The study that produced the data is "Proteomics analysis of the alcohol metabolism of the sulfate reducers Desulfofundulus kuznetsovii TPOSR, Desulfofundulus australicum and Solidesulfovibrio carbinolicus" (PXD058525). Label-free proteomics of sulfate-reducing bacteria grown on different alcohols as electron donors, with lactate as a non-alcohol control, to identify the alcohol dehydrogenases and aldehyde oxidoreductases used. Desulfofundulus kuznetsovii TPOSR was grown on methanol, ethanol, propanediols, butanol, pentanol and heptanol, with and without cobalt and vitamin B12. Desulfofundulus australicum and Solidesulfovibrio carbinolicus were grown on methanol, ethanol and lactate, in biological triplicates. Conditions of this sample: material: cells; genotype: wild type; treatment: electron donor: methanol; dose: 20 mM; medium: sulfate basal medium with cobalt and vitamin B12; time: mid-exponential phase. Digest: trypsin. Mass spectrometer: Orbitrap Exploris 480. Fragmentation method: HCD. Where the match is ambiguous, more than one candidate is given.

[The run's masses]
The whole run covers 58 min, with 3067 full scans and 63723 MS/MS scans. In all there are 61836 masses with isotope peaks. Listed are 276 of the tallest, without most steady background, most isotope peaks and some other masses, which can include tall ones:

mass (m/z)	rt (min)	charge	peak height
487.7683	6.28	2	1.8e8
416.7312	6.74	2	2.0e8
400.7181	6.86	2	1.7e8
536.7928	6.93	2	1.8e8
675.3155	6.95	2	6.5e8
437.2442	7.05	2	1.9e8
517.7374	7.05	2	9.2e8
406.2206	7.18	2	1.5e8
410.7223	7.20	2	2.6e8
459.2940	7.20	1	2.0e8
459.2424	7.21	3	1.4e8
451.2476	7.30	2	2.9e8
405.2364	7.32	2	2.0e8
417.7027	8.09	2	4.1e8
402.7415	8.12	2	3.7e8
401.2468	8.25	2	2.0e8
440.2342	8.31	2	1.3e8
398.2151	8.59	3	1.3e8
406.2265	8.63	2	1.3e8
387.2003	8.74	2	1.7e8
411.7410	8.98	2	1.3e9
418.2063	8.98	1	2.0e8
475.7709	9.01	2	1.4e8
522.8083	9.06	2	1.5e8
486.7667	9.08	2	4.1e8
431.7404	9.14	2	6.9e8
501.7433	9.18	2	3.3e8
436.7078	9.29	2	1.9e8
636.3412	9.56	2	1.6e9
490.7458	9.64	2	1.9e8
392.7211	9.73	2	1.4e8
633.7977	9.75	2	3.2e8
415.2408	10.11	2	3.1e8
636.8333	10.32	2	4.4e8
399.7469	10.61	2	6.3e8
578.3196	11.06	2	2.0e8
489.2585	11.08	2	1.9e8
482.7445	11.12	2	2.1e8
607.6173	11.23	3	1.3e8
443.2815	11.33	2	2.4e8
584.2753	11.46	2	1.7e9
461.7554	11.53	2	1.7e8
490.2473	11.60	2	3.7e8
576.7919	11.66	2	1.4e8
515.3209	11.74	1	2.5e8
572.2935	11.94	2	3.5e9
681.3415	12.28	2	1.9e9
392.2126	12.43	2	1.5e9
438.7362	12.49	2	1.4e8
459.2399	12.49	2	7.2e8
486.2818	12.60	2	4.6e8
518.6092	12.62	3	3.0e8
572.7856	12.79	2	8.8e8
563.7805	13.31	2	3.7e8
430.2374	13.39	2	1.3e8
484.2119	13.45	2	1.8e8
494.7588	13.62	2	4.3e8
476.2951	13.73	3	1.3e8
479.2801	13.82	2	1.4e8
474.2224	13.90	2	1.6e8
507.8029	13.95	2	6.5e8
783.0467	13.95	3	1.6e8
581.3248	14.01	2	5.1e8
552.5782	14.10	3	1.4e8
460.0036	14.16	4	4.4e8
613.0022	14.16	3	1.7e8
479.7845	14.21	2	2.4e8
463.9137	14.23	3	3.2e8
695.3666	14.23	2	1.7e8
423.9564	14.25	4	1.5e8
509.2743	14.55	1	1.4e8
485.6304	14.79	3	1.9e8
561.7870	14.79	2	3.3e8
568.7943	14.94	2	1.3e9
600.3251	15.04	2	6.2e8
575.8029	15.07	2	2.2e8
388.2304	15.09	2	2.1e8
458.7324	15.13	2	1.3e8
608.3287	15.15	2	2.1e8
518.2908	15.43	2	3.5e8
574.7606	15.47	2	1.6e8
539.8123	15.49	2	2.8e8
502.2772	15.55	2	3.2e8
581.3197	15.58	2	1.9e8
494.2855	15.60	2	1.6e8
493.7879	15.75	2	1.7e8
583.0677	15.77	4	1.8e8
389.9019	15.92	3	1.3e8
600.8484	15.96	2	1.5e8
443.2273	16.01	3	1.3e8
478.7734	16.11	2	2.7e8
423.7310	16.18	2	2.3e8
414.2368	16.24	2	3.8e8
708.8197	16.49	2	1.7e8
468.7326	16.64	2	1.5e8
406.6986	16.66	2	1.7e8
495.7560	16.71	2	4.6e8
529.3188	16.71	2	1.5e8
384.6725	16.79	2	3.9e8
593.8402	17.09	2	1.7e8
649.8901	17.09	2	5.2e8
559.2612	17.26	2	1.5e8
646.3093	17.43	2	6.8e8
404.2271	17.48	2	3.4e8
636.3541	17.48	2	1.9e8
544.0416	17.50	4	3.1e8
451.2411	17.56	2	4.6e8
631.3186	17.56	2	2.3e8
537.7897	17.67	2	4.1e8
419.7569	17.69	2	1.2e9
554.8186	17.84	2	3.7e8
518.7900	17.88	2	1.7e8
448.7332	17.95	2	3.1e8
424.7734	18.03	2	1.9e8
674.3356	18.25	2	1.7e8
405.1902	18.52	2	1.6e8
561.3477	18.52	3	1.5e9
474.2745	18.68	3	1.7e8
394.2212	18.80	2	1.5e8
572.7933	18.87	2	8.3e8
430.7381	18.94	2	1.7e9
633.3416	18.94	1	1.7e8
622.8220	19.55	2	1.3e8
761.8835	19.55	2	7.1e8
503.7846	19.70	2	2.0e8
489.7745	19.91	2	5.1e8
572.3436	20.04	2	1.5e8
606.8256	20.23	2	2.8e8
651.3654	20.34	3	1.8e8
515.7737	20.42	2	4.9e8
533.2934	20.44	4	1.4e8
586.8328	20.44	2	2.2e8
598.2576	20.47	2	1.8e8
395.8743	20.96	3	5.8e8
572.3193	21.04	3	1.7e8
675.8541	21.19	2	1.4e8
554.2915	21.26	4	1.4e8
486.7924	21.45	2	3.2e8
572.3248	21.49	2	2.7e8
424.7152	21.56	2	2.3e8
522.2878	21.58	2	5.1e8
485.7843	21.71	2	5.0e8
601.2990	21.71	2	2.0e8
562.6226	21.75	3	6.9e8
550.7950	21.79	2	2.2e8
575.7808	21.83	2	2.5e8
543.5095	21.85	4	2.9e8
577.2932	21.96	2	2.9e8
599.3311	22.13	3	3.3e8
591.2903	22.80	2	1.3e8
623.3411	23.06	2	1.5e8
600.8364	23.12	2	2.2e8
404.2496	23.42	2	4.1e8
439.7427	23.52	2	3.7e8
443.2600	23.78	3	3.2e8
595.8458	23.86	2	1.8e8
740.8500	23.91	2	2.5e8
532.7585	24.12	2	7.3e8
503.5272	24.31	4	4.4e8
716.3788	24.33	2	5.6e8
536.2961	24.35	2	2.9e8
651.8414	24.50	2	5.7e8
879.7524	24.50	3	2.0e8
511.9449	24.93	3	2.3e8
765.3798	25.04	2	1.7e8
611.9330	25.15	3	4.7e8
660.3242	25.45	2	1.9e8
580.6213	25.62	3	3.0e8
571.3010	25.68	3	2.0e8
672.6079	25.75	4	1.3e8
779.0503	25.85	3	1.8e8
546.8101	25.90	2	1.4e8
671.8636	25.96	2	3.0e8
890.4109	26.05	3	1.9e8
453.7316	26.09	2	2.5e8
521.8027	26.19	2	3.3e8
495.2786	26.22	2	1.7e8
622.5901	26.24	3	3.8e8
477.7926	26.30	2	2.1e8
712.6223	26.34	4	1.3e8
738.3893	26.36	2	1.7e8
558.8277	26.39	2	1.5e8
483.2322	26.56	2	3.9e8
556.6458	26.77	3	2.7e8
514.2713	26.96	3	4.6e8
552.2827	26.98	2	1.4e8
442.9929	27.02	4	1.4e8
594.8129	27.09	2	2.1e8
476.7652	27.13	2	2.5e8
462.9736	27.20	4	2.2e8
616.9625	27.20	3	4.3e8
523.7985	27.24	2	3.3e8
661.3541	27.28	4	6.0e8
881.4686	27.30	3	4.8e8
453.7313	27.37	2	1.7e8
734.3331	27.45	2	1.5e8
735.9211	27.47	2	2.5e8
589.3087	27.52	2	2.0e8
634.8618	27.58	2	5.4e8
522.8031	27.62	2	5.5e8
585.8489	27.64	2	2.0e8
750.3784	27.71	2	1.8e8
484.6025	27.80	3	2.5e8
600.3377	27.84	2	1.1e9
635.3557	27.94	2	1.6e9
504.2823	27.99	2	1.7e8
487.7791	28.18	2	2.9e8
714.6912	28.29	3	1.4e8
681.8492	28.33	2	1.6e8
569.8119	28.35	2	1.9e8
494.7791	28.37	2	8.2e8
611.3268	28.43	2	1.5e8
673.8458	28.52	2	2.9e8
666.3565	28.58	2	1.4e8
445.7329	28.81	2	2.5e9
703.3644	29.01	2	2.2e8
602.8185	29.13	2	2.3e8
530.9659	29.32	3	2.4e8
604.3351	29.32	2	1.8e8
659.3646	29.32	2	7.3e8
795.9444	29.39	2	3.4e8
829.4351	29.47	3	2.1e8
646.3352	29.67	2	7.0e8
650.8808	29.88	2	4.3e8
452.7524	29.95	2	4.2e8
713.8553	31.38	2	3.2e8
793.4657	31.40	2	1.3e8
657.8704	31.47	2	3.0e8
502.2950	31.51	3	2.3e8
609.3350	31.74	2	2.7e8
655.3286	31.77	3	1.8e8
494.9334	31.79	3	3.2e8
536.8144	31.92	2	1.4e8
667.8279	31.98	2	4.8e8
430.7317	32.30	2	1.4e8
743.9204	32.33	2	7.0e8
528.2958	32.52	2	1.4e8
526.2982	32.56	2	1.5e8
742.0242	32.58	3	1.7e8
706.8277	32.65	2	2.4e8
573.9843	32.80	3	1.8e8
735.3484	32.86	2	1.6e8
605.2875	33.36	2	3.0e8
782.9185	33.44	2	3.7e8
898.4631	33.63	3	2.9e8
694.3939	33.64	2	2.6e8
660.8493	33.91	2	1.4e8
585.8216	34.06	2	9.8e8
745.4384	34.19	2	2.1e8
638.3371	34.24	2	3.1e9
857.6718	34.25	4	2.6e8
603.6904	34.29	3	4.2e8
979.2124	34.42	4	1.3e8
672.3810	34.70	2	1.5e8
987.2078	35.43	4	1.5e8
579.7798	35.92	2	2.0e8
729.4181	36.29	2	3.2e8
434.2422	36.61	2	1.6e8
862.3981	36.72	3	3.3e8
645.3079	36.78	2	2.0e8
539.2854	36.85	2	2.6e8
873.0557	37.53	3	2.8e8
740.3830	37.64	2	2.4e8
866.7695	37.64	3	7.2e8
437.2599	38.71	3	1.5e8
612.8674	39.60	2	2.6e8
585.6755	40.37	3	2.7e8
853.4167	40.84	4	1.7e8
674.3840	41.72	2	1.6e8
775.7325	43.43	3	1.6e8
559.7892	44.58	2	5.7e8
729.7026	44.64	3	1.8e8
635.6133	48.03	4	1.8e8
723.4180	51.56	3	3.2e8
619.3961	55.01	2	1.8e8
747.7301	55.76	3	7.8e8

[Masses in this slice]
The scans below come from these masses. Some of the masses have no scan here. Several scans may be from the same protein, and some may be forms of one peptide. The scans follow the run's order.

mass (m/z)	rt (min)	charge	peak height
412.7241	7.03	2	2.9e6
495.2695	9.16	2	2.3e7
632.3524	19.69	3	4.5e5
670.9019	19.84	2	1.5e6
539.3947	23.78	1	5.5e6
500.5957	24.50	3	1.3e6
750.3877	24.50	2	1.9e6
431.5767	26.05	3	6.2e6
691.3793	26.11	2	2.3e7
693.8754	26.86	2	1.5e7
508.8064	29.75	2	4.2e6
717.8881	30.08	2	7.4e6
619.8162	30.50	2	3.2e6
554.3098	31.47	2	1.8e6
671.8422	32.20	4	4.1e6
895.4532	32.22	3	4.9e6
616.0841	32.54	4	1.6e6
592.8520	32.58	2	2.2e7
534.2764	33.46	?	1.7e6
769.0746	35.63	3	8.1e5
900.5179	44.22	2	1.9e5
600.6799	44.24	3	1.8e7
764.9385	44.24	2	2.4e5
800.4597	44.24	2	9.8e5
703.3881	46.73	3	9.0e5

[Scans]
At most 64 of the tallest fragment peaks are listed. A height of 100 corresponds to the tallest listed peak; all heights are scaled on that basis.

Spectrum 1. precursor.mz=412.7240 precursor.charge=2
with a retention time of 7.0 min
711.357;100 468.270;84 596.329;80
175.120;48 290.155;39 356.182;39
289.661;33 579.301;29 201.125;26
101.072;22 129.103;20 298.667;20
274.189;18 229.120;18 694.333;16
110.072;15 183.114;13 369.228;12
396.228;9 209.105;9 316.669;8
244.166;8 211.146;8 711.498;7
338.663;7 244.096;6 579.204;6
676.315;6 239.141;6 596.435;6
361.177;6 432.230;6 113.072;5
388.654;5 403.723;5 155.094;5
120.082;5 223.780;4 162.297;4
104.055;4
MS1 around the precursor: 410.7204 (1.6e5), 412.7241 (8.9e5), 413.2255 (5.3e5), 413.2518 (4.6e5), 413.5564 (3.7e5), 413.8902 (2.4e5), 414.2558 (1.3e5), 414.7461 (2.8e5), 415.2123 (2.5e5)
Matches:
* LDQGHVR (prob. 0.99)
Protein: Molybdenum-pterin-binding protein (C3Y92_17140, A0A4P6HNP0, Solidesulfovibrio carbinolicus)
Peak identities:
101.072 Q immonium
110.072 H immonium
175.120 y1
201.125 a2
229.120 b2
274.189 y2
290.155 y5-NH3(2+)
298.667 y5(2+)
356.182 y6(2+)
403.723 prec-H2O(2+)
468.270 y4
579.301 y5-NH3
596.329 y5
694.333 y6-NH3
711.357 y6

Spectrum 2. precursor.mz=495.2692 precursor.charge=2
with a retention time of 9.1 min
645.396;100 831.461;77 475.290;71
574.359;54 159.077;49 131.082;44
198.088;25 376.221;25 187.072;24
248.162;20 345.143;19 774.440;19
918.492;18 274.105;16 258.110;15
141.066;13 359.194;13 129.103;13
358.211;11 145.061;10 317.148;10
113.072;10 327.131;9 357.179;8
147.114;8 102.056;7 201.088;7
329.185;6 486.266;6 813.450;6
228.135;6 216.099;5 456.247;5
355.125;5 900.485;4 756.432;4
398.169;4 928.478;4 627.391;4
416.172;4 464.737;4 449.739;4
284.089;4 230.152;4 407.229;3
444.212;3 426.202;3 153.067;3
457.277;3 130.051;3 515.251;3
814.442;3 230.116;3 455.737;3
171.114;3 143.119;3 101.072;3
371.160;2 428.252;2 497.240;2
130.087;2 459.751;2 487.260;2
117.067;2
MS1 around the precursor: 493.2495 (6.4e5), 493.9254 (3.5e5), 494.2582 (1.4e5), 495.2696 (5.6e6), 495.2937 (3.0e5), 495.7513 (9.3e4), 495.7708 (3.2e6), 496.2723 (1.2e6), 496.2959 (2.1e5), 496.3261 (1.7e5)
Matches:
* ASGEAVVQTK (prob. 0.99)
Protein: Methyl-accepting chemotaxis protein (C3Y92_00935, A0A4P6HT95, Solidesulfovibrio carbinolicus)
Peak identities:
101.072 Q immonium
102.056 E immonium
117.067 int. SG-CO
129.103 y1-H2O
130.087 y1-NH3
131.082 a2
141.066 b2-H2O
143.119 int. AV-CO
145.061 int. SG
147.114 y1
159.077 b2
171.114 int. AV
187.072 int. GE
198.088 b3-H2O
201.088 int. EA
216.099 b3
228.135 int. VQ
230.116 int. QT
230.152 y2-H2O
248.162 y2
258.110 int. GEA
274.105 int. SGE
317.148 a4
327.131 b4-H2O
329.185 int. VQT
345.143 b4
357.179 int. GEAV
358.211 y3-H2O
359.194 y3-NH3
376.221 y3
398.169 b5-H2O
407.229 y8-H2O(2+)
428.252 int. VVQT
457.277 y4-H2O
459.751 y9(2+)
475.290 y4
486.266 prec-H2O(2+)
497.240 b6-H2O
515.251 b6
574.359 y5
627.391 y6-H2O
645.396 y6
756.432 y7-H2O
774.440 y7
813.450 y8-H2O
814.442 y8-NH3
831.461 y8
900.485 y9-H2O
918.492 y9

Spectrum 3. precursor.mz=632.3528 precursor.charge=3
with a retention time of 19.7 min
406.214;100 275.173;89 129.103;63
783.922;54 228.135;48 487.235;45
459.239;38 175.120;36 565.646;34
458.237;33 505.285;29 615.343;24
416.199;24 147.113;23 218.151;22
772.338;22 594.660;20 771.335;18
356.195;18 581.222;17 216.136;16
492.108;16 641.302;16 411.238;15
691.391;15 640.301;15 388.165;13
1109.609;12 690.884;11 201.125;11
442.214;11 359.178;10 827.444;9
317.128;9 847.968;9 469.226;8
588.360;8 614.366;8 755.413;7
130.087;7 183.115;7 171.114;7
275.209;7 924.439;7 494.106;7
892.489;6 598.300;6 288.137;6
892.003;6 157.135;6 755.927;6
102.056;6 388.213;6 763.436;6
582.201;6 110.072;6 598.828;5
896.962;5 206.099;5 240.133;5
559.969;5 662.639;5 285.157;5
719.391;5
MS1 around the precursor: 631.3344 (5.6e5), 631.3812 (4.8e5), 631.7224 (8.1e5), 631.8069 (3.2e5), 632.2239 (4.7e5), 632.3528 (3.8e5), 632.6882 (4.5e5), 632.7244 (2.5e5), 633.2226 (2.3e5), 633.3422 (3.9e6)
Matches:
* LSKGELAVAVTPRDPADR (prob. 0.90)
Protein: Methyl-accepting chemotaxis protein (C3Y92_00935, A0A4P6HT95, Solidesulfovibrio carbinolicus)
Peak identities:
102.056 E immonium
175.120 y1
183.115 b2-H2O
201.125 b2
458.237 y4
565.646 y16(3+)
594.660 y17(3+)
598.828 y11(2+)
690.884 y13(2+)
691.391 y13(2+) M+1
755.413 y14(2+)
783.922 y15(2+)
847.968 y16(2+)

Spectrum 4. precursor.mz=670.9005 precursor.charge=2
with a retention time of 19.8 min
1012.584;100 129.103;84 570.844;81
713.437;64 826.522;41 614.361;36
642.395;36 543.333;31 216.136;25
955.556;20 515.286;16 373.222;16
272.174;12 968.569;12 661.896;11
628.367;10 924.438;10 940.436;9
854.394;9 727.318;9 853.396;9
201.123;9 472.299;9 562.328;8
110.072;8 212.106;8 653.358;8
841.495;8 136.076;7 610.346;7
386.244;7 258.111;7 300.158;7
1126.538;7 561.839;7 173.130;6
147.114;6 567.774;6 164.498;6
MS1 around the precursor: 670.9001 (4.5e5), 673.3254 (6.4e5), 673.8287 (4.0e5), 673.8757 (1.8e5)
Matches:
* LSKGELAVAVTPR (prob. 0.99)
Protein: Methyl-accepting chemotaxis protein (C3Y92_00935, A0A4P6HT95, Solidesulfovibrio carbinolicus)
Peak identities:
173.130 a2
201.123 b2
216.136 int. SK
272.174 y2
300.158 int. GEL
373.222 y3
386.244 b4
472.299 y4
515.286 b5
543.333 y5
561.839 y11-H2O(2+)
562.328 y11-NH3(2+)
570.844 y11(2+)
614.361 y12(2+)
628.367 b6
642.395 y6
661.896 prec-H2O(2+)
713.437 y7
826.522 y8
955.556 y9
968.569 b10
1012.584 y10

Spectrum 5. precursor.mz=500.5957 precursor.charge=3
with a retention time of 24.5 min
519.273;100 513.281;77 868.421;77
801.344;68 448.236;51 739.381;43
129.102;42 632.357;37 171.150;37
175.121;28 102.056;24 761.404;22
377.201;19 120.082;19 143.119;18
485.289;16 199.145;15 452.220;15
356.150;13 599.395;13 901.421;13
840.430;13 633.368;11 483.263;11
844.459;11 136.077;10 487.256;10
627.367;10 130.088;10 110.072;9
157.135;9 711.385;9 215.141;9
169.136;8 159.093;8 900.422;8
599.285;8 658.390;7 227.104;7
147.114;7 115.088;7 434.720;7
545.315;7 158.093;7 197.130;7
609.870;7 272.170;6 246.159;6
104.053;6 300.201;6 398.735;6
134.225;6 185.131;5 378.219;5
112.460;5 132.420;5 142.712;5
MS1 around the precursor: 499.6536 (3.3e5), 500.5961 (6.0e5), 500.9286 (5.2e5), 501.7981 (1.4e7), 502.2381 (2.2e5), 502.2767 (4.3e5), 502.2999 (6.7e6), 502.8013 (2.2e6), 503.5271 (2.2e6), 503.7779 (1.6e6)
Matches:
* RLGGEPEEIAAMAR (prob. 0.99)
Protein: Methyl-accepting chemotaxis protein (C3Y92_00935, A0A4P6HT95, Solidesulfovibrio carbinolicus)
Peak identities:
102.056 E immonium
104.053 M immonium
157.135 int. IA-CO
158.093 y1-NH3
175.121 y1
185.131 int. IA
227.104 int. EP
246.159 y2
356.150 int. EPE
377.201 y3
434.720 b8(2+)
448.236 y4
485.289 a5
513.281 b5
519.273 y5
632.357 y6
711.385 a7
739.381 b7
761.404 y7
840.430 a8
868.421 b8

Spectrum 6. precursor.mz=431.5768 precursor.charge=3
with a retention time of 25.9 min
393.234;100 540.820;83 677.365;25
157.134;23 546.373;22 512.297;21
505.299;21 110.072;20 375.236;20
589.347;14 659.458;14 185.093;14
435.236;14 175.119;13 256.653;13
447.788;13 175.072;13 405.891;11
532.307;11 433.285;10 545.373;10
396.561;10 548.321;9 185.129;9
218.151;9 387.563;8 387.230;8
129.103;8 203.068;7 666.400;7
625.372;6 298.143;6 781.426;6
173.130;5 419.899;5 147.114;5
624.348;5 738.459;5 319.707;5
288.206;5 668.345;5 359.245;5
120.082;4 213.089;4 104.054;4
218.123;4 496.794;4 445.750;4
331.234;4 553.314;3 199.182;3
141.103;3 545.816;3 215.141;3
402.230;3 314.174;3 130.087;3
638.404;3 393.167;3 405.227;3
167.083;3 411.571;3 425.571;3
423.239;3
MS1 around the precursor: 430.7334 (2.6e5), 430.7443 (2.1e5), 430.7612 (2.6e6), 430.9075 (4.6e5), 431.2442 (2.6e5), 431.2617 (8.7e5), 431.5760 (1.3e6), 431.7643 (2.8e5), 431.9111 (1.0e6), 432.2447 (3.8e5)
Matches:
* DPADRLLHSLR (prob. 0.99)
Protein: Methyl-accepting chemotaxis protein (C3Y92_00935, A0A4P6HT95, Solidesulfovibrio carbinolicus)
Peak identities:
110.072 H immonium
175.119 y1
185.093 a2
213.089 b2
256.653 y4(2+)
288.206 y2
375.236 y3
393.234 y10(3+)
425.571 prec-H2O(3+)
447.788 y7(2+)
496.794 y8-NH3(2+)
505.299 y8(2+)
512.297 y4
532.307 y9-NH3(2+)
540.820 y9(2+)
553.314 int. PADRL
589.347 y10(2+)
625.372 y5
666.400 int. PADRLL
668.345 b6
738.459 y6
781.426 b7

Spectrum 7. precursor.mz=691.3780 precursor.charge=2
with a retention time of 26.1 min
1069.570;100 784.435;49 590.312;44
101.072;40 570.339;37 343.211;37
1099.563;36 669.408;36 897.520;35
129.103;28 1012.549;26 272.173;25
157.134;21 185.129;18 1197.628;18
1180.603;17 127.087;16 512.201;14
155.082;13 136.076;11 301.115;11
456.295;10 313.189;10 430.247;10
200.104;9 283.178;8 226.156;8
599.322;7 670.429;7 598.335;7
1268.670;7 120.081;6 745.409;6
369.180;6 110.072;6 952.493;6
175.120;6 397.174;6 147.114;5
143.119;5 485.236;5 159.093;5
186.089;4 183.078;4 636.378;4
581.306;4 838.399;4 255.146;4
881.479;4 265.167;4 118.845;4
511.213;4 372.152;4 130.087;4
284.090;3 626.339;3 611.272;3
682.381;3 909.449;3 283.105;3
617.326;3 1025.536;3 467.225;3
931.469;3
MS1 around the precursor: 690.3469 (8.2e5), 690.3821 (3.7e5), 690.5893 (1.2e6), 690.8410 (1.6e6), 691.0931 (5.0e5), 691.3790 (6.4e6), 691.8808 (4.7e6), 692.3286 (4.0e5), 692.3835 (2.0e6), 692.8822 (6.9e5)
Matches:
* LAQGDLDVNIAPR (prob. 0.99)
Protein: Methyl-accepting chemotaxis protein (C3Y92_00935, A0A4P6HT95, Solidesulfovibrio carbinolicus)
Peak identities:
101.072 Q immonium
157.134 a2
175.120 y1
185.129 b2
186.089 int. QG
200.104 int. AQ
255.146 y2-NH3
272.173 y2
301.115 int. QGD
313.189 b3
343.211 y3
372.152 int. AQGD
456.295 y4
467.225 b5-H2O
485.236 b5
570.339 y5
590.312 y11-H2O(2+)
599.322 y11(2+)
669.408 y6
784.435 y7
897.520 y8
1012.549 y9
1069.570 y10
1180.603 y11-NH3
1197.628 y11
1268.670 y12

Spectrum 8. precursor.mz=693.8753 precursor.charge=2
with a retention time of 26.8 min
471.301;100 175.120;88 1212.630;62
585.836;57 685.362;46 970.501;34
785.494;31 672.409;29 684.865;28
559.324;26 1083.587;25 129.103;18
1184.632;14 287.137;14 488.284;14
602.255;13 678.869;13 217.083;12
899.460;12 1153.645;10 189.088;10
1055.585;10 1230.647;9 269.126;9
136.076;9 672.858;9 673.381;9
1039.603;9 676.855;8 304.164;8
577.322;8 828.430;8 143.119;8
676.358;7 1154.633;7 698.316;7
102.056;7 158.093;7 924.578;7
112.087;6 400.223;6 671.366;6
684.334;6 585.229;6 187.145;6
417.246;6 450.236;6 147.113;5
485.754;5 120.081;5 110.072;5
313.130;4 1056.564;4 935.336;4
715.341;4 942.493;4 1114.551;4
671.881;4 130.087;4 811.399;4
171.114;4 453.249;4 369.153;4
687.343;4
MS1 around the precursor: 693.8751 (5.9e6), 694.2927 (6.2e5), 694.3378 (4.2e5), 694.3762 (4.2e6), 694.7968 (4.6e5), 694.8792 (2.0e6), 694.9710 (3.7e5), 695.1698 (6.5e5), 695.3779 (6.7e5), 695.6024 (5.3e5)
Matches:
* SENDRLLAAIER (prob. 0.99)
Protein: Methyl-accepting chemotaxis protein (C3Y92_00935, A0A4P6HT95, Solidesulfovibrio carbinolicus)
Peak identities:
102.056 E immonium
112.087 R-NH3 immonium
158.093 y1-NH3
175.120 y1
189.088 a2
217.083 b2
287.137 y2-NH3
304.164 y2
400.223 y3-NH3
417.246 y3
450.236 b8(2+)
471.301 y8(2+)
485.754 b9(2+)
488.284 y4
559.324 y5
577.322 y10-NH3(2+)
585.229 b5-NH3
585.836 y10(2+)
602.255 b5
672.409 y6
684.865 prec-H2O(2+)
685.362 prec-NH3(2+)
687.343 a6
698.316 b6-NH3
715.341 b6
785.494 y7
811.399 b7-NH3
828.430 b7
899.460 b8
970.501 b9
1039.603 y9-NH3
1055.585 a10
1083.587 b10
1153.645 y10-NH3
1184.632 a11
1212.630 b11

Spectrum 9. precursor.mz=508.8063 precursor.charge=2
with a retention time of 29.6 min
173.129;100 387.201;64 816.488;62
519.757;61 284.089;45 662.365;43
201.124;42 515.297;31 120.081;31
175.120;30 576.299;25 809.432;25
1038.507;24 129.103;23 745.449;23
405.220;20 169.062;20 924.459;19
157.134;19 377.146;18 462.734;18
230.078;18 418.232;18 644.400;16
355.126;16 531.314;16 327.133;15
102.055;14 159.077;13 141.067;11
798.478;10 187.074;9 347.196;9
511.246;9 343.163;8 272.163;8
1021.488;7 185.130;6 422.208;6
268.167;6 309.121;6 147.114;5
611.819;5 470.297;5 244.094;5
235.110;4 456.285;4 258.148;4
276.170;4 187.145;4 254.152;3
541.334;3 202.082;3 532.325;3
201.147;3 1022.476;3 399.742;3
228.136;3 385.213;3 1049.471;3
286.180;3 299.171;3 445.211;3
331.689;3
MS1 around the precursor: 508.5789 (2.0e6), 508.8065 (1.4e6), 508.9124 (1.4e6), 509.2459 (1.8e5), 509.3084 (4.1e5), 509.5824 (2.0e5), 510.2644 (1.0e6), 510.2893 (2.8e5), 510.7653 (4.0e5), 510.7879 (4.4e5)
Matches:
* SLATLIAAEK (prob. 0.99)
Protein: Methyl-accepting chemotaxis protein (C3Y92_00935, A0A4P6HT95, Solidesulfovibrio carbinolicus)
Peak identities:
102.055 E immonium
129.103 y1-H2O
147.114 y1
173.129 a2
201.124 b2
254.152 b3-H2O
258.148 y2-H2O
268.167 int. LAT-H2O
272.163 b3
286.180 int. LAT
347.196 y3
385.213 int. IAAE
399.742 y8-H2O(2+)
418.232 y4
456.285 y9-H2O(2+)
531.314 y5
644.400 y6
745.449 y7
798.478 y8-H2O
816.488 y8
Probable co-eluting peptide: EGDAINDFFKPDR (3+), giving y1 175.120, b2 187.074, y3 387.201, y4 515.297, y5 662.365, y6 809.432, y7 924.459, y8 1038.507

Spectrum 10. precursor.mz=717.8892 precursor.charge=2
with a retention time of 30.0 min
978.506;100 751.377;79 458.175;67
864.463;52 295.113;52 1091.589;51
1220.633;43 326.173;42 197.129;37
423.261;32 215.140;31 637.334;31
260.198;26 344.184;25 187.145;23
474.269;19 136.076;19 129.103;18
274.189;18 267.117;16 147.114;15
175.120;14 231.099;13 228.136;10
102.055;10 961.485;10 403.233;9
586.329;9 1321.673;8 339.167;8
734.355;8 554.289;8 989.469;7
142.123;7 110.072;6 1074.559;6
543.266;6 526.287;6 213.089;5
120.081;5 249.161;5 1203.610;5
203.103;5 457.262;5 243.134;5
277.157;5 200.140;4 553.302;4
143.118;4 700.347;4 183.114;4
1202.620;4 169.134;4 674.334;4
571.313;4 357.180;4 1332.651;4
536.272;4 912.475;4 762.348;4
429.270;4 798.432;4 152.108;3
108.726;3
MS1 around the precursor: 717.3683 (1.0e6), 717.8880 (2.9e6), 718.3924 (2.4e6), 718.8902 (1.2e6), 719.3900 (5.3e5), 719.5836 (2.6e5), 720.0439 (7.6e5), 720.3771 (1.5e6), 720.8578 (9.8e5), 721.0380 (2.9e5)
Matches:
* LTELNLNYAEVR (prob. 0.99)
Protein: Methyl-accepting chemotaxis protein (C3Y92_00935, A0A4P6HT95, Solidesulfovibrio carbinolicus)
Peak identities:
102.055 E immonium
136.076 Y immonium
175.120 y1
187.145 a2
197.129 b2-H2O
200.140 int. LN-CO
203.103 int. TE-CO
213.089 int. TE-H2O
215.140 b2
228.136 int. LN
231.099 int. TE
243.134 int. EL
274.189 y2
326.173 b3-H2O
339.167 int. ELN-H2O
344.184 b3
357.180 int. ELN
403.233 y3
474.269 y4
553.302 b5-H2O
554.289 b5-NH3
571.313 b5
637.334 y5
734.355 y6-NH3
751.377 y6
798.432 b7
864.463 y7
978.506 y8
1074.559 y9-NH3
1091.589 y9
1202.620 y10-H2O
1203.610 y10-NH3
1220.633 y10
1321.673 y11

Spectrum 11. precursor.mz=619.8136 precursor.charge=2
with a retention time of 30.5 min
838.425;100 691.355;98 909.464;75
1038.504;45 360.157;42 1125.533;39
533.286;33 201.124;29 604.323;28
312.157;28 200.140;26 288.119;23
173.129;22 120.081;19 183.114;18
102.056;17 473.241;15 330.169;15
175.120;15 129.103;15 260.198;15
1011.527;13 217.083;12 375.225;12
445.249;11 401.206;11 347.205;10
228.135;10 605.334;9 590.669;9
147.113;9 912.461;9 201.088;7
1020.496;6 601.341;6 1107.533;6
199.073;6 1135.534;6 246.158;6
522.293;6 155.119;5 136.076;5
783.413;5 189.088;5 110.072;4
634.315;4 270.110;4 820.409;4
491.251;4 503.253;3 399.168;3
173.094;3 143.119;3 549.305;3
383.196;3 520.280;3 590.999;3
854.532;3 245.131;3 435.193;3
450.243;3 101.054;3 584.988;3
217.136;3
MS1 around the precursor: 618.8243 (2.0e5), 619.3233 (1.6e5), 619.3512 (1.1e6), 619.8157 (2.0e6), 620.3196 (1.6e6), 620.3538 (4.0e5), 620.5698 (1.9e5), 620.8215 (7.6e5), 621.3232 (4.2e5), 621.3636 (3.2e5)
Matches:
* LSEAFSAWTAR (prob. 0.99)
Protein: Molybdenum-pterin-binding protein (C3Y92_17140, A0A4P6HNP0, Solidesulfovibrio carbinolicus)
Peak identities:
102.056 E immonium
120.081 F immonium
173.094 int. TA
173.129 a2
175.120 y1
183.114 b2-H2O
189.088 int. SE-CO
199.073 int. SE-H2O
201.088 int. EA
201.124 b2
217.083 int. SE
246.158 y2
270.110 int. SEA-H2O
288.119 int. SEA
312.157 b3-H2O
330.169 b3
347.205 y3
383.196 b4-H2O
401.206 b4
533.286 y4
604.323 y5
691.355 y6
820.409 y7-H2O
838.425 y7
909.464 y8
1020.496 y9-H2O
1038.504 y9
1107.533 y10-H2O
1125.533 y10

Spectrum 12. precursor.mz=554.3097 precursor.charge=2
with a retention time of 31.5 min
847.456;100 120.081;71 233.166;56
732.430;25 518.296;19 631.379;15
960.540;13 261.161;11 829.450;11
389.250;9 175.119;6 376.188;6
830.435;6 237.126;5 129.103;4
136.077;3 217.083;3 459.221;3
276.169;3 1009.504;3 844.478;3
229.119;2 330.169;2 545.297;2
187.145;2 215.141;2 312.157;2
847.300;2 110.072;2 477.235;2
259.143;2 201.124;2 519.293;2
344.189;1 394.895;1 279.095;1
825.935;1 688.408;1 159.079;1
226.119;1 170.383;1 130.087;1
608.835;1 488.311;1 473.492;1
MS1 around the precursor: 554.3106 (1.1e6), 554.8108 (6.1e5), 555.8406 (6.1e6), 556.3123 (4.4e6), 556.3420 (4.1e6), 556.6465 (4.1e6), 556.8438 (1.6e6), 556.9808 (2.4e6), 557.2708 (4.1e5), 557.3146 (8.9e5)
Matches:
* FLDTLELTR (prob. 0.99)
Protein: Molybdenum-pterin-binding protein (C3Y92_17140, A0A4P6HNP0, Solidesulfovibrio carbinolicus)
Peak identities:
120.081 F immonium
175.119 y1
187.145 int. TL-CO
201.124 int. LD-CO
215.141 int. TL
217.083 int. DT
229.119 int. LD
233.166 a2
259.143 y2-NH3
261.161 b2
276.169 y2
312.157 int. LDT-H2O
330.169 int. LDT
376.188 b3
389.250 y3
459.221 b4-H2O
477.235 b4
518.296 y4
545.297 prec-H2O(2+)
631.379 y5
732.430 y6
829.450 y7-H2O
830.435 y7-NH3
847.456 y7
960.540 y8

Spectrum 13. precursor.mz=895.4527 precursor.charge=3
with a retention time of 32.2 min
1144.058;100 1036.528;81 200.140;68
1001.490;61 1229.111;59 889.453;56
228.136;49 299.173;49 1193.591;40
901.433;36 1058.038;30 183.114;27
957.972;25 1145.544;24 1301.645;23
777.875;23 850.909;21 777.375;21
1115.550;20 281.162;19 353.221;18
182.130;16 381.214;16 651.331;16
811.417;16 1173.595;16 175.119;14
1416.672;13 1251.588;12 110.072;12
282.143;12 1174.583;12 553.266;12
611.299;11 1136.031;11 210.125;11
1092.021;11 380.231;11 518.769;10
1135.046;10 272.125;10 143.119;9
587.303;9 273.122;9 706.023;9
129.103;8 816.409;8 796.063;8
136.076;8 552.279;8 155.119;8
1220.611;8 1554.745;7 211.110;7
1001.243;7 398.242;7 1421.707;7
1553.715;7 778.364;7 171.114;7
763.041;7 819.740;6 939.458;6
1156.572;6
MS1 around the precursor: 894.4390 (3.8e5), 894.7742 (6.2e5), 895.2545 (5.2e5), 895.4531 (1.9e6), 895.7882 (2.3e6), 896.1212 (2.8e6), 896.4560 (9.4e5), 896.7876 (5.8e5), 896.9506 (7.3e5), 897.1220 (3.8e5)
Matches:
* QVAVGDLSLTFHDGAHPQSIYAAMR (prob. 0.99)
Protein: Methyl-accepting chemotaxis protein (C3Y92_00935, A0A4P6HT95, Solidesulfovibrio carbinolicus)
Peak identities:
110.072 H immonium
136.076 Y immonium
143.119 int. VA-CO
171.114 int. VA
175.119 y1
200.140 a2
210.125 b2-H2O
211.110 b2-NH3
228.136 b2
272.125 int. VGD
281.162 b3-H2O
282.143 b3-NH3
299.173 b3
380.231 b4-H2O
381.214 b4-NH3
398.242 b4
518.769 y9(2+)
552.279 b6-H2O
553.266 b6-NH3
587.303 y10(2+)
611.299 y5
651.331 y12(2+)
777.375 y14(2+)
777.875 y14(2+) M+1
796.063 y22(3+)
811.417 y7
816.409 b16-NH3(2+)
819.740 y23(3+)
850.909 y15(2+)
889.453 prec-H2O(3+)
901.433 y16(2+)
957.972 y17(2+)
1001.490 y18(2+)
1036.528 y9
1058.038 y19(2+)
1115.550 y20(2+)
1135.046 y21-H2O(2+)
1144.058 y21(2+)
1156.572 y10-NH3
1173.595 y10
1193.591 y22(2+)
1220.611 y23-NH3(2+)
1229.111 y23(2+)
1301.645 y12
1416.672 y13
1553.715 y14

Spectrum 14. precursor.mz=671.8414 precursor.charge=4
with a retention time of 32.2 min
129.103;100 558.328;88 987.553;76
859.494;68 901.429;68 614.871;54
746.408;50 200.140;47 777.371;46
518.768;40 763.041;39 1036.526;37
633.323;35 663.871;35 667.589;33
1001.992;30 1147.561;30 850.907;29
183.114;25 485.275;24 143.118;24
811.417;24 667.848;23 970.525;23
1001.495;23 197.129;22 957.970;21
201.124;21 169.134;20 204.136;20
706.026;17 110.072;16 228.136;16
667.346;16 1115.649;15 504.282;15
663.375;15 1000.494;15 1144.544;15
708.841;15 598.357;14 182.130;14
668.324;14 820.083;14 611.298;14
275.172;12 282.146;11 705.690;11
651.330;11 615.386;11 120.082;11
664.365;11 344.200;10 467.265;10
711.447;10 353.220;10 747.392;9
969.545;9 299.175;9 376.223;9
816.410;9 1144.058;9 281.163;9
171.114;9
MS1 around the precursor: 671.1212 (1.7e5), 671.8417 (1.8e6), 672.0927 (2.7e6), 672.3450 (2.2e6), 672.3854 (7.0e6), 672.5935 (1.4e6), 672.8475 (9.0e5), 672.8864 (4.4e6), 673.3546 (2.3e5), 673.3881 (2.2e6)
Same neutral mass as scan 13, at another charge and at about the same time. The peaks in common include scan 13's y9(2+), y12(2+), y14(2+), y15(2+), y16(2+), y17(2+), y18(2+) and y21(2+).
Matches:
* QVAVGDLSLTFHDGAHPQSIYAAMR (prob. 0.99)
Protein: Methyl-accepting chemotaxis protein (C3Y92_00935, A0A4P6HT95, Solidesulfovibrio carbinolicus)
Peak identities:
110.072 H immonium
120.082 F immonium
200.140 a2
228.136 b2
281.163 b3-H2O
282.146 b3-NH3
299.175 b3
518.768 y9(2+)
611.298 y5
651.330 y12(2+)
667.589 prec-NH3(4+)
705.690 y19(3+)
706.026 y19(3+) M+1
708.841 y13(2+)
763.041 y21(3+)
777.371 y14(2+)
811.417 y7
850.907 y15(2+)
901.429 y16(2+)
957.970 y17(2+)
1001.495 y18(2+)
1001.992 y18(2+) M+1
1036.526 y9
1144.058 y21(2+)
Probable co-eluting peptide: DLKQLLEQTAGK (2+), giving y2 204.136, y3 275.172, y4 376.223, b4 485.275, y5 504.282, b5 598.357, y6 633.323, b6 711.447, y7 746.408, y8 859.494, y9 987.553, y10 1115.649

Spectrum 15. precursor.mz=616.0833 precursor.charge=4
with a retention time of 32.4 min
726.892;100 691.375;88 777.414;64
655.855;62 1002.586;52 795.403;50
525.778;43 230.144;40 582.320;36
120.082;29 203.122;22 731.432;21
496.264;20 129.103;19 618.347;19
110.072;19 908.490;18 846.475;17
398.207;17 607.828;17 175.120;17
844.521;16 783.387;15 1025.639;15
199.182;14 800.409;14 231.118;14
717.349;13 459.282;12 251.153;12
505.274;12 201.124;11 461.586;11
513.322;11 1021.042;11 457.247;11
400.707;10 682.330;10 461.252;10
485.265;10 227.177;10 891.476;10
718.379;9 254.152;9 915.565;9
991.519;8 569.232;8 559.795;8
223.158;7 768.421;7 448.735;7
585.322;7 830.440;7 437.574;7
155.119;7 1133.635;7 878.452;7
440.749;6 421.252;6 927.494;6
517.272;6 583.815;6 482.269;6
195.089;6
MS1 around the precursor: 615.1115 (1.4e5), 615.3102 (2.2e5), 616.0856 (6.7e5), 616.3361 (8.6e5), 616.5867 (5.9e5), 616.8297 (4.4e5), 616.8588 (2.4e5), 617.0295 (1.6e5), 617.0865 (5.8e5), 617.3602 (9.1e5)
Matches:
* ILGHSTADLTAAFLHLPEDQRR (prob. 0.99)
Protein: Molybdenum-pterin-binding protein (C3Y92_17140, A0A4P6HNP0, Solidesulfovibrio carbinolicus)
Peak identities:
110.072 H immonium
120.082 F immonium
175.120 y1
195.089 int. GH
199.182 a2
223.158 int. LH-CO
227.177 b2
230.144 y3(2+)
251.153 int. LH
398.207 b8(2+)
400.707 y6(2+)
437.574 y10(3+)
448.735 y7-NH3(2+)
457.247 y7(2+)
459.282 y3
461.252 y11(3+)
461.586 y11(3+) M+1
496.264 b10-H2O(2+)
505.274 b10(2+)
517.272 y8-NH3(2+)
525.778 y8(2+)
582.320 y9(2+)
655.855 y10(2+)
691.375 y11(2+)
718.379 y12-NH3(2+)
726.892 y12(2+)
768.421 y13-H2O(2+)
777.414 y13(2+)
783.387 y6-NH3
795.403 b8
800.409 y6
891.476 y15(2+)
908.490 b9
991.519 b10-H2O
1021.042 y18(2+)

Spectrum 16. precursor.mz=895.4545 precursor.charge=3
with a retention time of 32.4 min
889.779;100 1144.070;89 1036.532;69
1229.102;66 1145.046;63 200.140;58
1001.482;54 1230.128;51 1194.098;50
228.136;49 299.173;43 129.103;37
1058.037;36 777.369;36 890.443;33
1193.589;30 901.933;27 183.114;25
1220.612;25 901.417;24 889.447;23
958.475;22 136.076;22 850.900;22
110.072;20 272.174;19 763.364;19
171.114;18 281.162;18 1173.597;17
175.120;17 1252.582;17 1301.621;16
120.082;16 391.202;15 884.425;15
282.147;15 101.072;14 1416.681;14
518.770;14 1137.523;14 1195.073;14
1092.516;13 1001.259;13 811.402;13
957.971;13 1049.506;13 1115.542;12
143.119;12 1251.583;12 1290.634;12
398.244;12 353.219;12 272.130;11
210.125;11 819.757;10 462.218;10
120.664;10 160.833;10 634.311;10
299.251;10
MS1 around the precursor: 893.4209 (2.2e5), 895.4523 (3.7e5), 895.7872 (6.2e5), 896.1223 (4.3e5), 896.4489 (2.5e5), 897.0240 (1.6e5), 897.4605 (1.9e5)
Same neutral mass as scan 14, in a different charge state and at about the same time. The peaks in common include scan 14's y9, y9(2+), y14(2+), y15(2+), y16(2+), y17(2+), y18(2+) and y21(2+).
Matches:
* QVAVGDLSLTFHDGAHPQSIYAAMR (prob. 0.99)
Protein: Methyl-accepting chemotaxis protein (C3Y92_00935, A0A4P6HT95, Solidesulfovibrio carbinolicus)
Peak identities:
101.072 a1
110.072 H immonium
120.082 F immonium
136.076 Y immonium
143.119 int. VA-CO
171.114 int. VA
175.120 y1
200.140 a2
210.125 b2-H2O
228.136 b2
281.162 b3-H2O
282.147 b3-NH3
299.173 b3
398.244 b4
518.770 y9(2+)
777.369 y14(2+)
811.402 y7
850.900 y15(2+)
889.447 prec-H2O(3+)
889.779 prec-NH3(3+)
901.417 y16(2+)
957.971 y17(2+)
958.475 y17(2+) M+1
1001.482 y18(2+)
1036.532 y9
1049.506 y19-NH3(2+)
1058.037 y19(2+)
1115.542 y20(2+)
1144.070 y21(2+)
1173.597 y10
1193.589 y22(2+)
1194.098 y22(2+) M+1
1220.612 y23-NH3(2+)
1229.102 y23(2+)
1301.621 y12
1416.681 y13

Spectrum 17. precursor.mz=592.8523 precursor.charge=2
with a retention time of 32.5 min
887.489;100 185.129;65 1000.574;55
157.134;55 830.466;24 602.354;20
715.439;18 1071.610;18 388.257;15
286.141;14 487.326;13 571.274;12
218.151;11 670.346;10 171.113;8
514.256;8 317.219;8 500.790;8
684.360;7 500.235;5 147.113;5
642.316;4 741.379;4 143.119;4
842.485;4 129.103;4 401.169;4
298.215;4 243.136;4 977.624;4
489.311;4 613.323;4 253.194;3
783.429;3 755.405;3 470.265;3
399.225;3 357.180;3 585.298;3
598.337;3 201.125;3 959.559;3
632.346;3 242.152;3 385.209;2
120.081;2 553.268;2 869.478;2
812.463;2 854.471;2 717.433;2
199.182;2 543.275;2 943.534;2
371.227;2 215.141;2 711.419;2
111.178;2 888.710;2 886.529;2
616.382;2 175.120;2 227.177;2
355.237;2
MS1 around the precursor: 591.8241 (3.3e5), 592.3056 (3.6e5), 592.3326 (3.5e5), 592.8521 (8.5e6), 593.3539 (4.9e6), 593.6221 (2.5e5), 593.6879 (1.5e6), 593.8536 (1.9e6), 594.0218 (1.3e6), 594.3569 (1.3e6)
Matches:
* LALGDLDVAVAK (prob. 0.99)
Protein: Methyl-accepting chemotaxis protein (C3Y92_00935, A0A4P6HT95, Solidesulfovibrio carbinolicus)
Peak identities:
129.103 y1-H2O
143.119 int. LG-CO
147.113 y1
157.134 a2
171.113 int. LG
185.129 b2
201.125 y2-NH3
218.151 y2
242.152 int. ALG
286.141 int. LGD
298.215 b3
317.219 y3
355.237 b4
357.180 int. ALGD
371.227 y4-NH3
385.209 int. DVAV
388.257 y4
399.225 int. LGDL
401.169 int. GDLD
470.265 b5
487.326 y5
500.790 y10(2+)
602.354 y6
715.439 y7
812.463 y8-H2O
830.466 y8
869.478 y9-H2O
887.489 y9
1000.574 y10
1071.610 y11

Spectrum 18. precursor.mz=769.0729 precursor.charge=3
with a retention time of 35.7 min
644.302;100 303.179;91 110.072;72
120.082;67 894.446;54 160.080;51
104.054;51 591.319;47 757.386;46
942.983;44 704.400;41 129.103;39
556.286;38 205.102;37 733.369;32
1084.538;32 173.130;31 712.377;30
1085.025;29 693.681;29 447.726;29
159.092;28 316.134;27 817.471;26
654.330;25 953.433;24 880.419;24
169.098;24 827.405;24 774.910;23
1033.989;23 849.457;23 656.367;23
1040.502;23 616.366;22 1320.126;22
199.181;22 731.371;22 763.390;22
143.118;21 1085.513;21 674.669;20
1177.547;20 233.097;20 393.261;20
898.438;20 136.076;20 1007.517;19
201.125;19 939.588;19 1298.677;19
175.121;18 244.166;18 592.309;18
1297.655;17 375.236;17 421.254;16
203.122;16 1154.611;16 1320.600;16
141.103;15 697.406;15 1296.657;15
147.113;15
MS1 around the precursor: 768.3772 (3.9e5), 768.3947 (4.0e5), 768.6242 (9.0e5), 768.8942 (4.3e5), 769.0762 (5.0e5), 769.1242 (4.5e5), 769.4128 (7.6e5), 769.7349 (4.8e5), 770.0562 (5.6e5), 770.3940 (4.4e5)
Compared with scan 15, the neutral mass is about 156.11 Da lighter. Shared peaks include that scan's y1. Shifted by that mass, divided by the ion's charge: scan 15's y3 to 303.179 (y2 here), y6 to 644.302 (y5 here), y8(2+) to 447.726 (y7(2+) here), y18(2+) to 942.983 (y17(2+) here).
Matches:
* ILGHSTADLTAAFLHLPEDQR (prob. 0.90)
Protein: Molybdenum-pterin-binding protein (C3Y92_17140, A0A4P6HNP0, Solidesulfovibrio carbinolicus)
Peak identities:
110.072 H immonium
120.082 F immonium
175.121 y1
199.181 a2
303.179 y2
393.261 a4
421.254 b4
447.726 y7(2+)
591.319 b6-H2O
644.302 y5
693.681 y19(3+)
757.386 y6
763.390 prec-NH3(3+)
774.910 b15(2+)
894.446 y7
942.983 y17(2+)
1007.517 y8
1154.611 y9
1296.657 y11
1297.655 y11 M+1
1298.677 b13

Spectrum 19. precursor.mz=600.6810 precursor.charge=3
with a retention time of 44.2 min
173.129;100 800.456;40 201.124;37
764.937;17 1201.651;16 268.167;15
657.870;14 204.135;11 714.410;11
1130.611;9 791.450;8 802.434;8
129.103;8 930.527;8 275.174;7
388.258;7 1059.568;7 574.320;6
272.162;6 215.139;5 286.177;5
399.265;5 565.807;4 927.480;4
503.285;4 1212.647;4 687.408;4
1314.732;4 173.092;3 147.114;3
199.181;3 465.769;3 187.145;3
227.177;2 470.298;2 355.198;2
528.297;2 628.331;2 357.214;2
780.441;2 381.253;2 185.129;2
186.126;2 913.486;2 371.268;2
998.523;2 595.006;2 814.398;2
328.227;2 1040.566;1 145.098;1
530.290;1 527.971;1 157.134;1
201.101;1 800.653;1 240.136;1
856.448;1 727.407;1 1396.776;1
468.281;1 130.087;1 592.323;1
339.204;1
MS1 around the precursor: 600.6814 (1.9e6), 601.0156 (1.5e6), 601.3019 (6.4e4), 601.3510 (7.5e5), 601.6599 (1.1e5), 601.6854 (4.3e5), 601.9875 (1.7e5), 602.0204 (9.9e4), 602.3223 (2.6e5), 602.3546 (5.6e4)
Against scan 9, this peptide measures about 783.42 Da heavier. Recurring here: scan 9's b2, b3 and y1. Moved by the same mass: that scan's y3 to 1130.611 (y11 here), y4 to 1201.651 (y12 here), y5 to 1314.732 (y13 here).
Matches:
* SLATLIAAEKDIADLAGK (prob. 0.99)
Protein: Methyl-accepting chemotaxis protein (C3Y92_00935, A0A4P6HT95, Solidesulfovibrio carbinolicus)
Peak identities:
129.103 y1-H2O
130.087 y1-NH3
145.098 int. AT-CO
147.114 y1
157.134 int. LA-CO
173.092 int. AT
173.129 a2
185.129 int. LA
186.126 y2-H2O
187.145 int. TL-CO
199.181 int. LI-CO
201.124 b2
204.135 y2
215.139 int. TL
227.177 int. LI
268.167 int. LAT-H2O
272.162 b3
275.174 y3
286.177 int. LAT
328.227 int. TLI
355.198 b4-H2O
357.214 int. KDI
388.258 y4
399.265 int. LATL
465.769 y9(2+)
468.281 b5-H2O
503.285 y5
530.290 y10(2+)
565.807 y11(2+)
574.320 y6
592.323 y12-H2O(2+)
595.006 prec-NH3(3+)
657.870 y13(2+)
687.408 y7
714.410 y14(2+)
764.937 y15(2+)
791.450 y16-H2O(2+)
800.456 y16(2+)
802.434 y8
930.527 y9
1059.568 y10
1130.611 y11
1201.651 y12
1314.732 y13

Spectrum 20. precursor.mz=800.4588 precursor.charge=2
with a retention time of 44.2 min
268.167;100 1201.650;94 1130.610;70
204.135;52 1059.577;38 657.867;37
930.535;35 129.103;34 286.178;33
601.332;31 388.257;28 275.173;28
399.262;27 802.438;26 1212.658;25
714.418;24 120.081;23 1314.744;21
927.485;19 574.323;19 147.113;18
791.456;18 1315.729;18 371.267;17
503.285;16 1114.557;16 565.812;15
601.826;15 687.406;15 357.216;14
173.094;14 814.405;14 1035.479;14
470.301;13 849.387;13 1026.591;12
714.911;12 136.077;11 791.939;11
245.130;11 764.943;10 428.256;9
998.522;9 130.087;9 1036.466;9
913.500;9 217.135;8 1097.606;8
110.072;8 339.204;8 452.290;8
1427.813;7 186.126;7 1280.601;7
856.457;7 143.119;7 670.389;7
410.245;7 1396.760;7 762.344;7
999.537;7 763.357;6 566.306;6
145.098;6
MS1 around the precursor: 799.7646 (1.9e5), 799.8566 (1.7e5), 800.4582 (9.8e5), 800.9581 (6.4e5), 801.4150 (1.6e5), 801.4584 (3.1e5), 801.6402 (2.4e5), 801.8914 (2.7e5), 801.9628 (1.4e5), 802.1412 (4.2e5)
Relative to scan 19, this peptide measures about 200.12 Da lighter. The two peak together, so the shorter may have broken off the longer in the ion source. Shared peaks include that scan's y10, y11, y11(2+), y12, y13, y13(2+), y14(2+) and y15(2+).
Matches:
* ATLIAAEKDIADLAGK (prob. 0.99)
Protein: Methyl-accepting chemotaxis protein (C3Y92_00935, A0A4P6HT95, Solidesulfovibrio carbinolicus)
Peak identities:
129.103 y1-H2O
130.087 y1-NH3
145.098 a2
147.113 y1
173.094 b2
186.126 y2-H2O
204.135 y2
268.167 b3-H2O
275.173 y3
286.178 b3
357.216 int. KDI
371.267 a4
388.257 y4
399.262 b4
428.256 int. KDIA
452.290 b5-H2O
470.301 b5
503.285 y5
565.812 y11(2+)
574.323 y6
601.332 y12(2+)
657.867 y13(2+)
670.389 b7
687.406 y7
714.418 y14(2+)
764.943 y15(2+)
791.456 prec-H2O(2+)
791.939 prec-NH3(2+)
802.438 y8
913.500 b9
930.535 y9
1026.591 b10
1059.577 y10
1130.610 y11
1201.650 y12
1212.658 b12
1314.744 y13
1396.760 b14
1427.813 y14

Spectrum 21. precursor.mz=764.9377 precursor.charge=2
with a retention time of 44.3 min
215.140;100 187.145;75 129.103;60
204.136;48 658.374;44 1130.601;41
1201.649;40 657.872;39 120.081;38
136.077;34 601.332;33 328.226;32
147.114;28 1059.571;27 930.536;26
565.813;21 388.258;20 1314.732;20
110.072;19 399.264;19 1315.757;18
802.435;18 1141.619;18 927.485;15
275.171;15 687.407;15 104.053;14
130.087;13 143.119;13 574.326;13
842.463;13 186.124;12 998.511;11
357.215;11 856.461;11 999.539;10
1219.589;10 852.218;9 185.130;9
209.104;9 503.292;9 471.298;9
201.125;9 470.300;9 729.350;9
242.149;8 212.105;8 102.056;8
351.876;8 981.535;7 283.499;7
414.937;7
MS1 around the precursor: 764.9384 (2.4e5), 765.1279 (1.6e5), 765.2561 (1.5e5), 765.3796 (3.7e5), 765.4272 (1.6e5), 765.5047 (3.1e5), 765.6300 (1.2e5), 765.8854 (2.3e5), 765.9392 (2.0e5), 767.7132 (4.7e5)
Relative to scan 20, the neutral mass is about 71.04 Da lighter. The two peak together, so the shorter may have broken off the longer in the ion source. Shared peaks include that scan's y9, y10, y11, y11(2+), y12, y12(2+), y13 and y13(2+). Shifted by that mass: that scan's b3 to 215.140 (b2 here), b4 to 328.226 (b3 here), b5 to 399.264 (b4 here), b9 to 842.463 (b8 here), b12 to 1141.619 (b11 here).
Matches:
* TLIAAEKDIADLAGK (prob. 0.99)
Protein: Methyl-accepting chemotaxis protein (C3Y92_00935, A0A4P6HT95, Solidesulfovibrio carbinolicus)
Peak identities:
102.056 E immonium
129.103 y1-H2O
130.087 y1-NH3
147.114 y1
185.130 int. IA
186.124 y2-H2O
187.145 a2
204.136 y2
215.140 b2
242.149 int. LAG
275.171 y3
328.226 b3
357.215 int. KDI
388.258 y4
399.264 b4
470.300 b5
503.292 y5
565.813 y11(2+)
574.326 y6
601.332 y12(2+)
657.872 y13(2+)
658.374 y13(2+) M+1
687.407 y7
802.435 y8
842.463 b8
930.536 y9
1059.571 y10
1130.601 y11
1141.619 b11
1201.649 y12
1314.732 y13

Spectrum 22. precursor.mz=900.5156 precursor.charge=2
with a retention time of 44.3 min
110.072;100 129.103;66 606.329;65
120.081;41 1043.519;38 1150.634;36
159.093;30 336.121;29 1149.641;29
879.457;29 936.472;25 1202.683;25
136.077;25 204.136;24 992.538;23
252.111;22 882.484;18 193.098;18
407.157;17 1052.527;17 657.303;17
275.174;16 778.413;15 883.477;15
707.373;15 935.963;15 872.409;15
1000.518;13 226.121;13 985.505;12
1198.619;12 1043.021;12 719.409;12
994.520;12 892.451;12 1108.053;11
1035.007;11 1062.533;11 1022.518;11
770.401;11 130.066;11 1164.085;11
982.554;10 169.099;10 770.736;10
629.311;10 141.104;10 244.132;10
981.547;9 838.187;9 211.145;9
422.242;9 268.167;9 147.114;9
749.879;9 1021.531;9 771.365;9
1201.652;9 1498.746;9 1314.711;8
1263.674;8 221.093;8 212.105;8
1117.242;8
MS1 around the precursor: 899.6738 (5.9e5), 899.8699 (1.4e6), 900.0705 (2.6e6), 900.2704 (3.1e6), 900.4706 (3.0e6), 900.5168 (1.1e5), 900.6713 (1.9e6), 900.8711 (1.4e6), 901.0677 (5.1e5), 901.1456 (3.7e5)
The same neutral mass as scan 19, in a different charge state and at about the same time. The peaks in common include scan 19's y1, y2, y3 and y12.
Matches:
* SLATLIAAEKDIADLAGK (prob. 0.70)
* FHESRILVIGSTLAAGK selected as M+1 (prob. 0.10)
The evidence is split between these peptides.
Protein: Methyl-accepting chemotaxis protein (C3Y92_00935, A0A4P6HT95, Solidesulfovibrio carbinolicus), if the peptide is right
Peak identities (first sequence):
129.103 y1-H2O
147.114 y1
204.136 y2
275.174 y3
1201.652 y12
Probable co-eluting peptide: KKYDLSFSTGAWNPLLTAFDVQAK (3+), giving y6 707.373, y7 778.413, y8 879.457, b11 1198.619, y11 1202.683, b13 1498.746

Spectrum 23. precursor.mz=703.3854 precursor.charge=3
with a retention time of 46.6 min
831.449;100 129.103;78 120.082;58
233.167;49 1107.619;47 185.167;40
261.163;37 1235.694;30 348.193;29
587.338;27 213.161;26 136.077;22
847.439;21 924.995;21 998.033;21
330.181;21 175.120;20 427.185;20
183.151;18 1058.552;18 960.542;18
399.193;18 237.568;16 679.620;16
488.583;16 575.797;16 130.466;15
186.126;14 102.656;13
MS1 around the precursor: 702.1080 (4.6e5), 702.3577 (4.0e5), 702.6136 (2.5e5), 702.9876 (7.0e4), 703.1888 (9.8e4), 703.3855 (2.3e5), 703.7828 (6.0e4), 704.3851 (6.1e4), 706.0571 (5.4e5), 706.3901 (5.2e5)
Matches:
* IFSVPDDVKFLDTLELTR (prob. 0.99)
Protein: Molybdenum-pterin-binding protein (C3Y92_17140, A0A4P6HNP0, Solidesulfovibrio carbinolicus)
Peak identities:
120.082 F immonium
175.120 y1
186.126 y3-H2O(2+)
233.167 a2
261.163 b2
330.181 b3-H2O
348.193 b3
427.185 int. VPDD
831.449 y14(2+)
960.542 y8
998.033 y17(2+)
1107.619 y9
1235.694 y10

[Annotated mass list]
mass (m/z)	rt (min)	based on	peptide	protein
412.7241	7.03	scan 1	LDQGHVR	Molybdenum-pterin-binding protein (A0A4P6HNP0)
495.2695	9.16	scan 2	ASGEAVVQTK	Methyl-accepting chemotaxis protein (A0A4P6HT95)
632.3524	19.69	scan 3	LSKGELAVAVTPRDPADR	Methyl-accepting chemotaxis protein (A0A4P6HT95)
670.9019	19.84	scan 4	LSKGELAVAVTPR	Methyl-accepting chemotaxis protein (A0A4P6HT95)
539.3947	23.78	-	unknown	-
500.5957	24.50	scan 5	RLGGEPEEIAAMAR	Methyl-accepting chemotaxis protein (A0A4P6HT95)
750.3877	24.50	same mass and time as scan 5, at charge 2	RLGGEPEEIAAMAR	Methyl-accepting chemotaxis protein (A0A4P6HT95)
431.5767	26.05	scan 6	DPADRLLHSLR	Methyl-accepting chemotaxis protein (A0A4P6HT95)
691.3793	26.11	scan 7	LAQGDLDVNIAPR	Methyl-accepting chemotaxis protein (A0A4P6HT95)
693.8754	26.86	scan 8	SENDRLLAAIER	Methyl-accepting chemotaxis protein (A0A4P6HT95)
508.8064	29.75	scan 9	SLATLIAAEK	Methyl-accepting chemotaxis protein (A0A4P6HT95)
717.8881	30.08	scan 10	LTELNLNYAEVR	Methyl-accepting chemotaxis protein (A0A4P6HT95)
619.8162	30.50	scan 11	LSEAFSAWTAR	Molybdenum-pterin-binding protein (A0A4P6HNP0)
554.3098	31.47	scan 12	FLDTLELTR	Molybdenum-pterin-binding protein (A0A4P6HNP0)
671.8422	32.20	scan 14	QVAVGDLSLTFHDGAHPQSIYAAMR	Methyl-accepting chemotaxis protein (A0A4P6HT95)
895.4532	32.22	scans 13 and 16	QVAVGDLSLTFHDGAHPQSIYAAMR	Methyl-accepting chemotaxis protein (A0A4P6HT95)
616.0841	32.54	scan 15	ILGHSTADLTAAFLHLPEDQRR	Molybdenum-pterin-binding protein (A0A4P6HNP0)
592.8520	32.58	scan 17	LALGDLDVAVAK	Methyl-accepting chemotaxis protein (A0A4P6HT95)
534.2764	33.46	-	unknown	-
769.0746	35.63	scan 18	ILGHSTADLTAAFLHLPEDQR	Molybdenum-pterin-binding protein (A0A4P6HNP0)
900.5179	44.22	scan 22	SLATLIAAEKDIADLAGK (uncertain)	Methyl-accepting chemotaxis protein (A0A4P6HT95), if the peptide is right
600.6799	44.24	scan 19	SLATLIAAEKDIADLAGK	Methyl-accepting chemotaxis protein (A0A4P6HT95)
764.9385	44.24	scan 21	TLIAAEKDIADLAGK	Methyl-accepting chemotaxis protein (A0A4P6HT95)
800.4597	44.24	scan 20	ATLIAAEKDIADLAGK	Methyl-accepting chemotaxis protein (A0A4P6HT95)
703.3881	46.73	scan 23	IFSVPDDVKFLDTLELTR	Molybdenum-pterin-binding protein (A0A4P6HNP0)

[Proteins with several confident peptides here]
- Scans 1, 11, 12, 15, 18 and 23: 6 peptides of Molybdenum-pterin-binding protein (C3Y92_17140, A0A4P6HNP0, Solidesulfovibrio carbinolicus). These scans cover residues 19-47, 135-141 and 184-205 of its 357 residues.
- Scans 2, 3, 4, 5, 6, 7, 8, 9, 10, 13, 14, 16, 17, 19, 20 and 21: 14 peptides of Methyl-accepting chemotaxis protein (C3Y92_00935, A0A4P6HT95, Solidesulfovibrio carbinolicus). These scans cover residues 18-29, 69-107, 123-135, 144-173, 175-186, 201-224 and 306-315 of its 528 residues. Scan 22 may belong here too.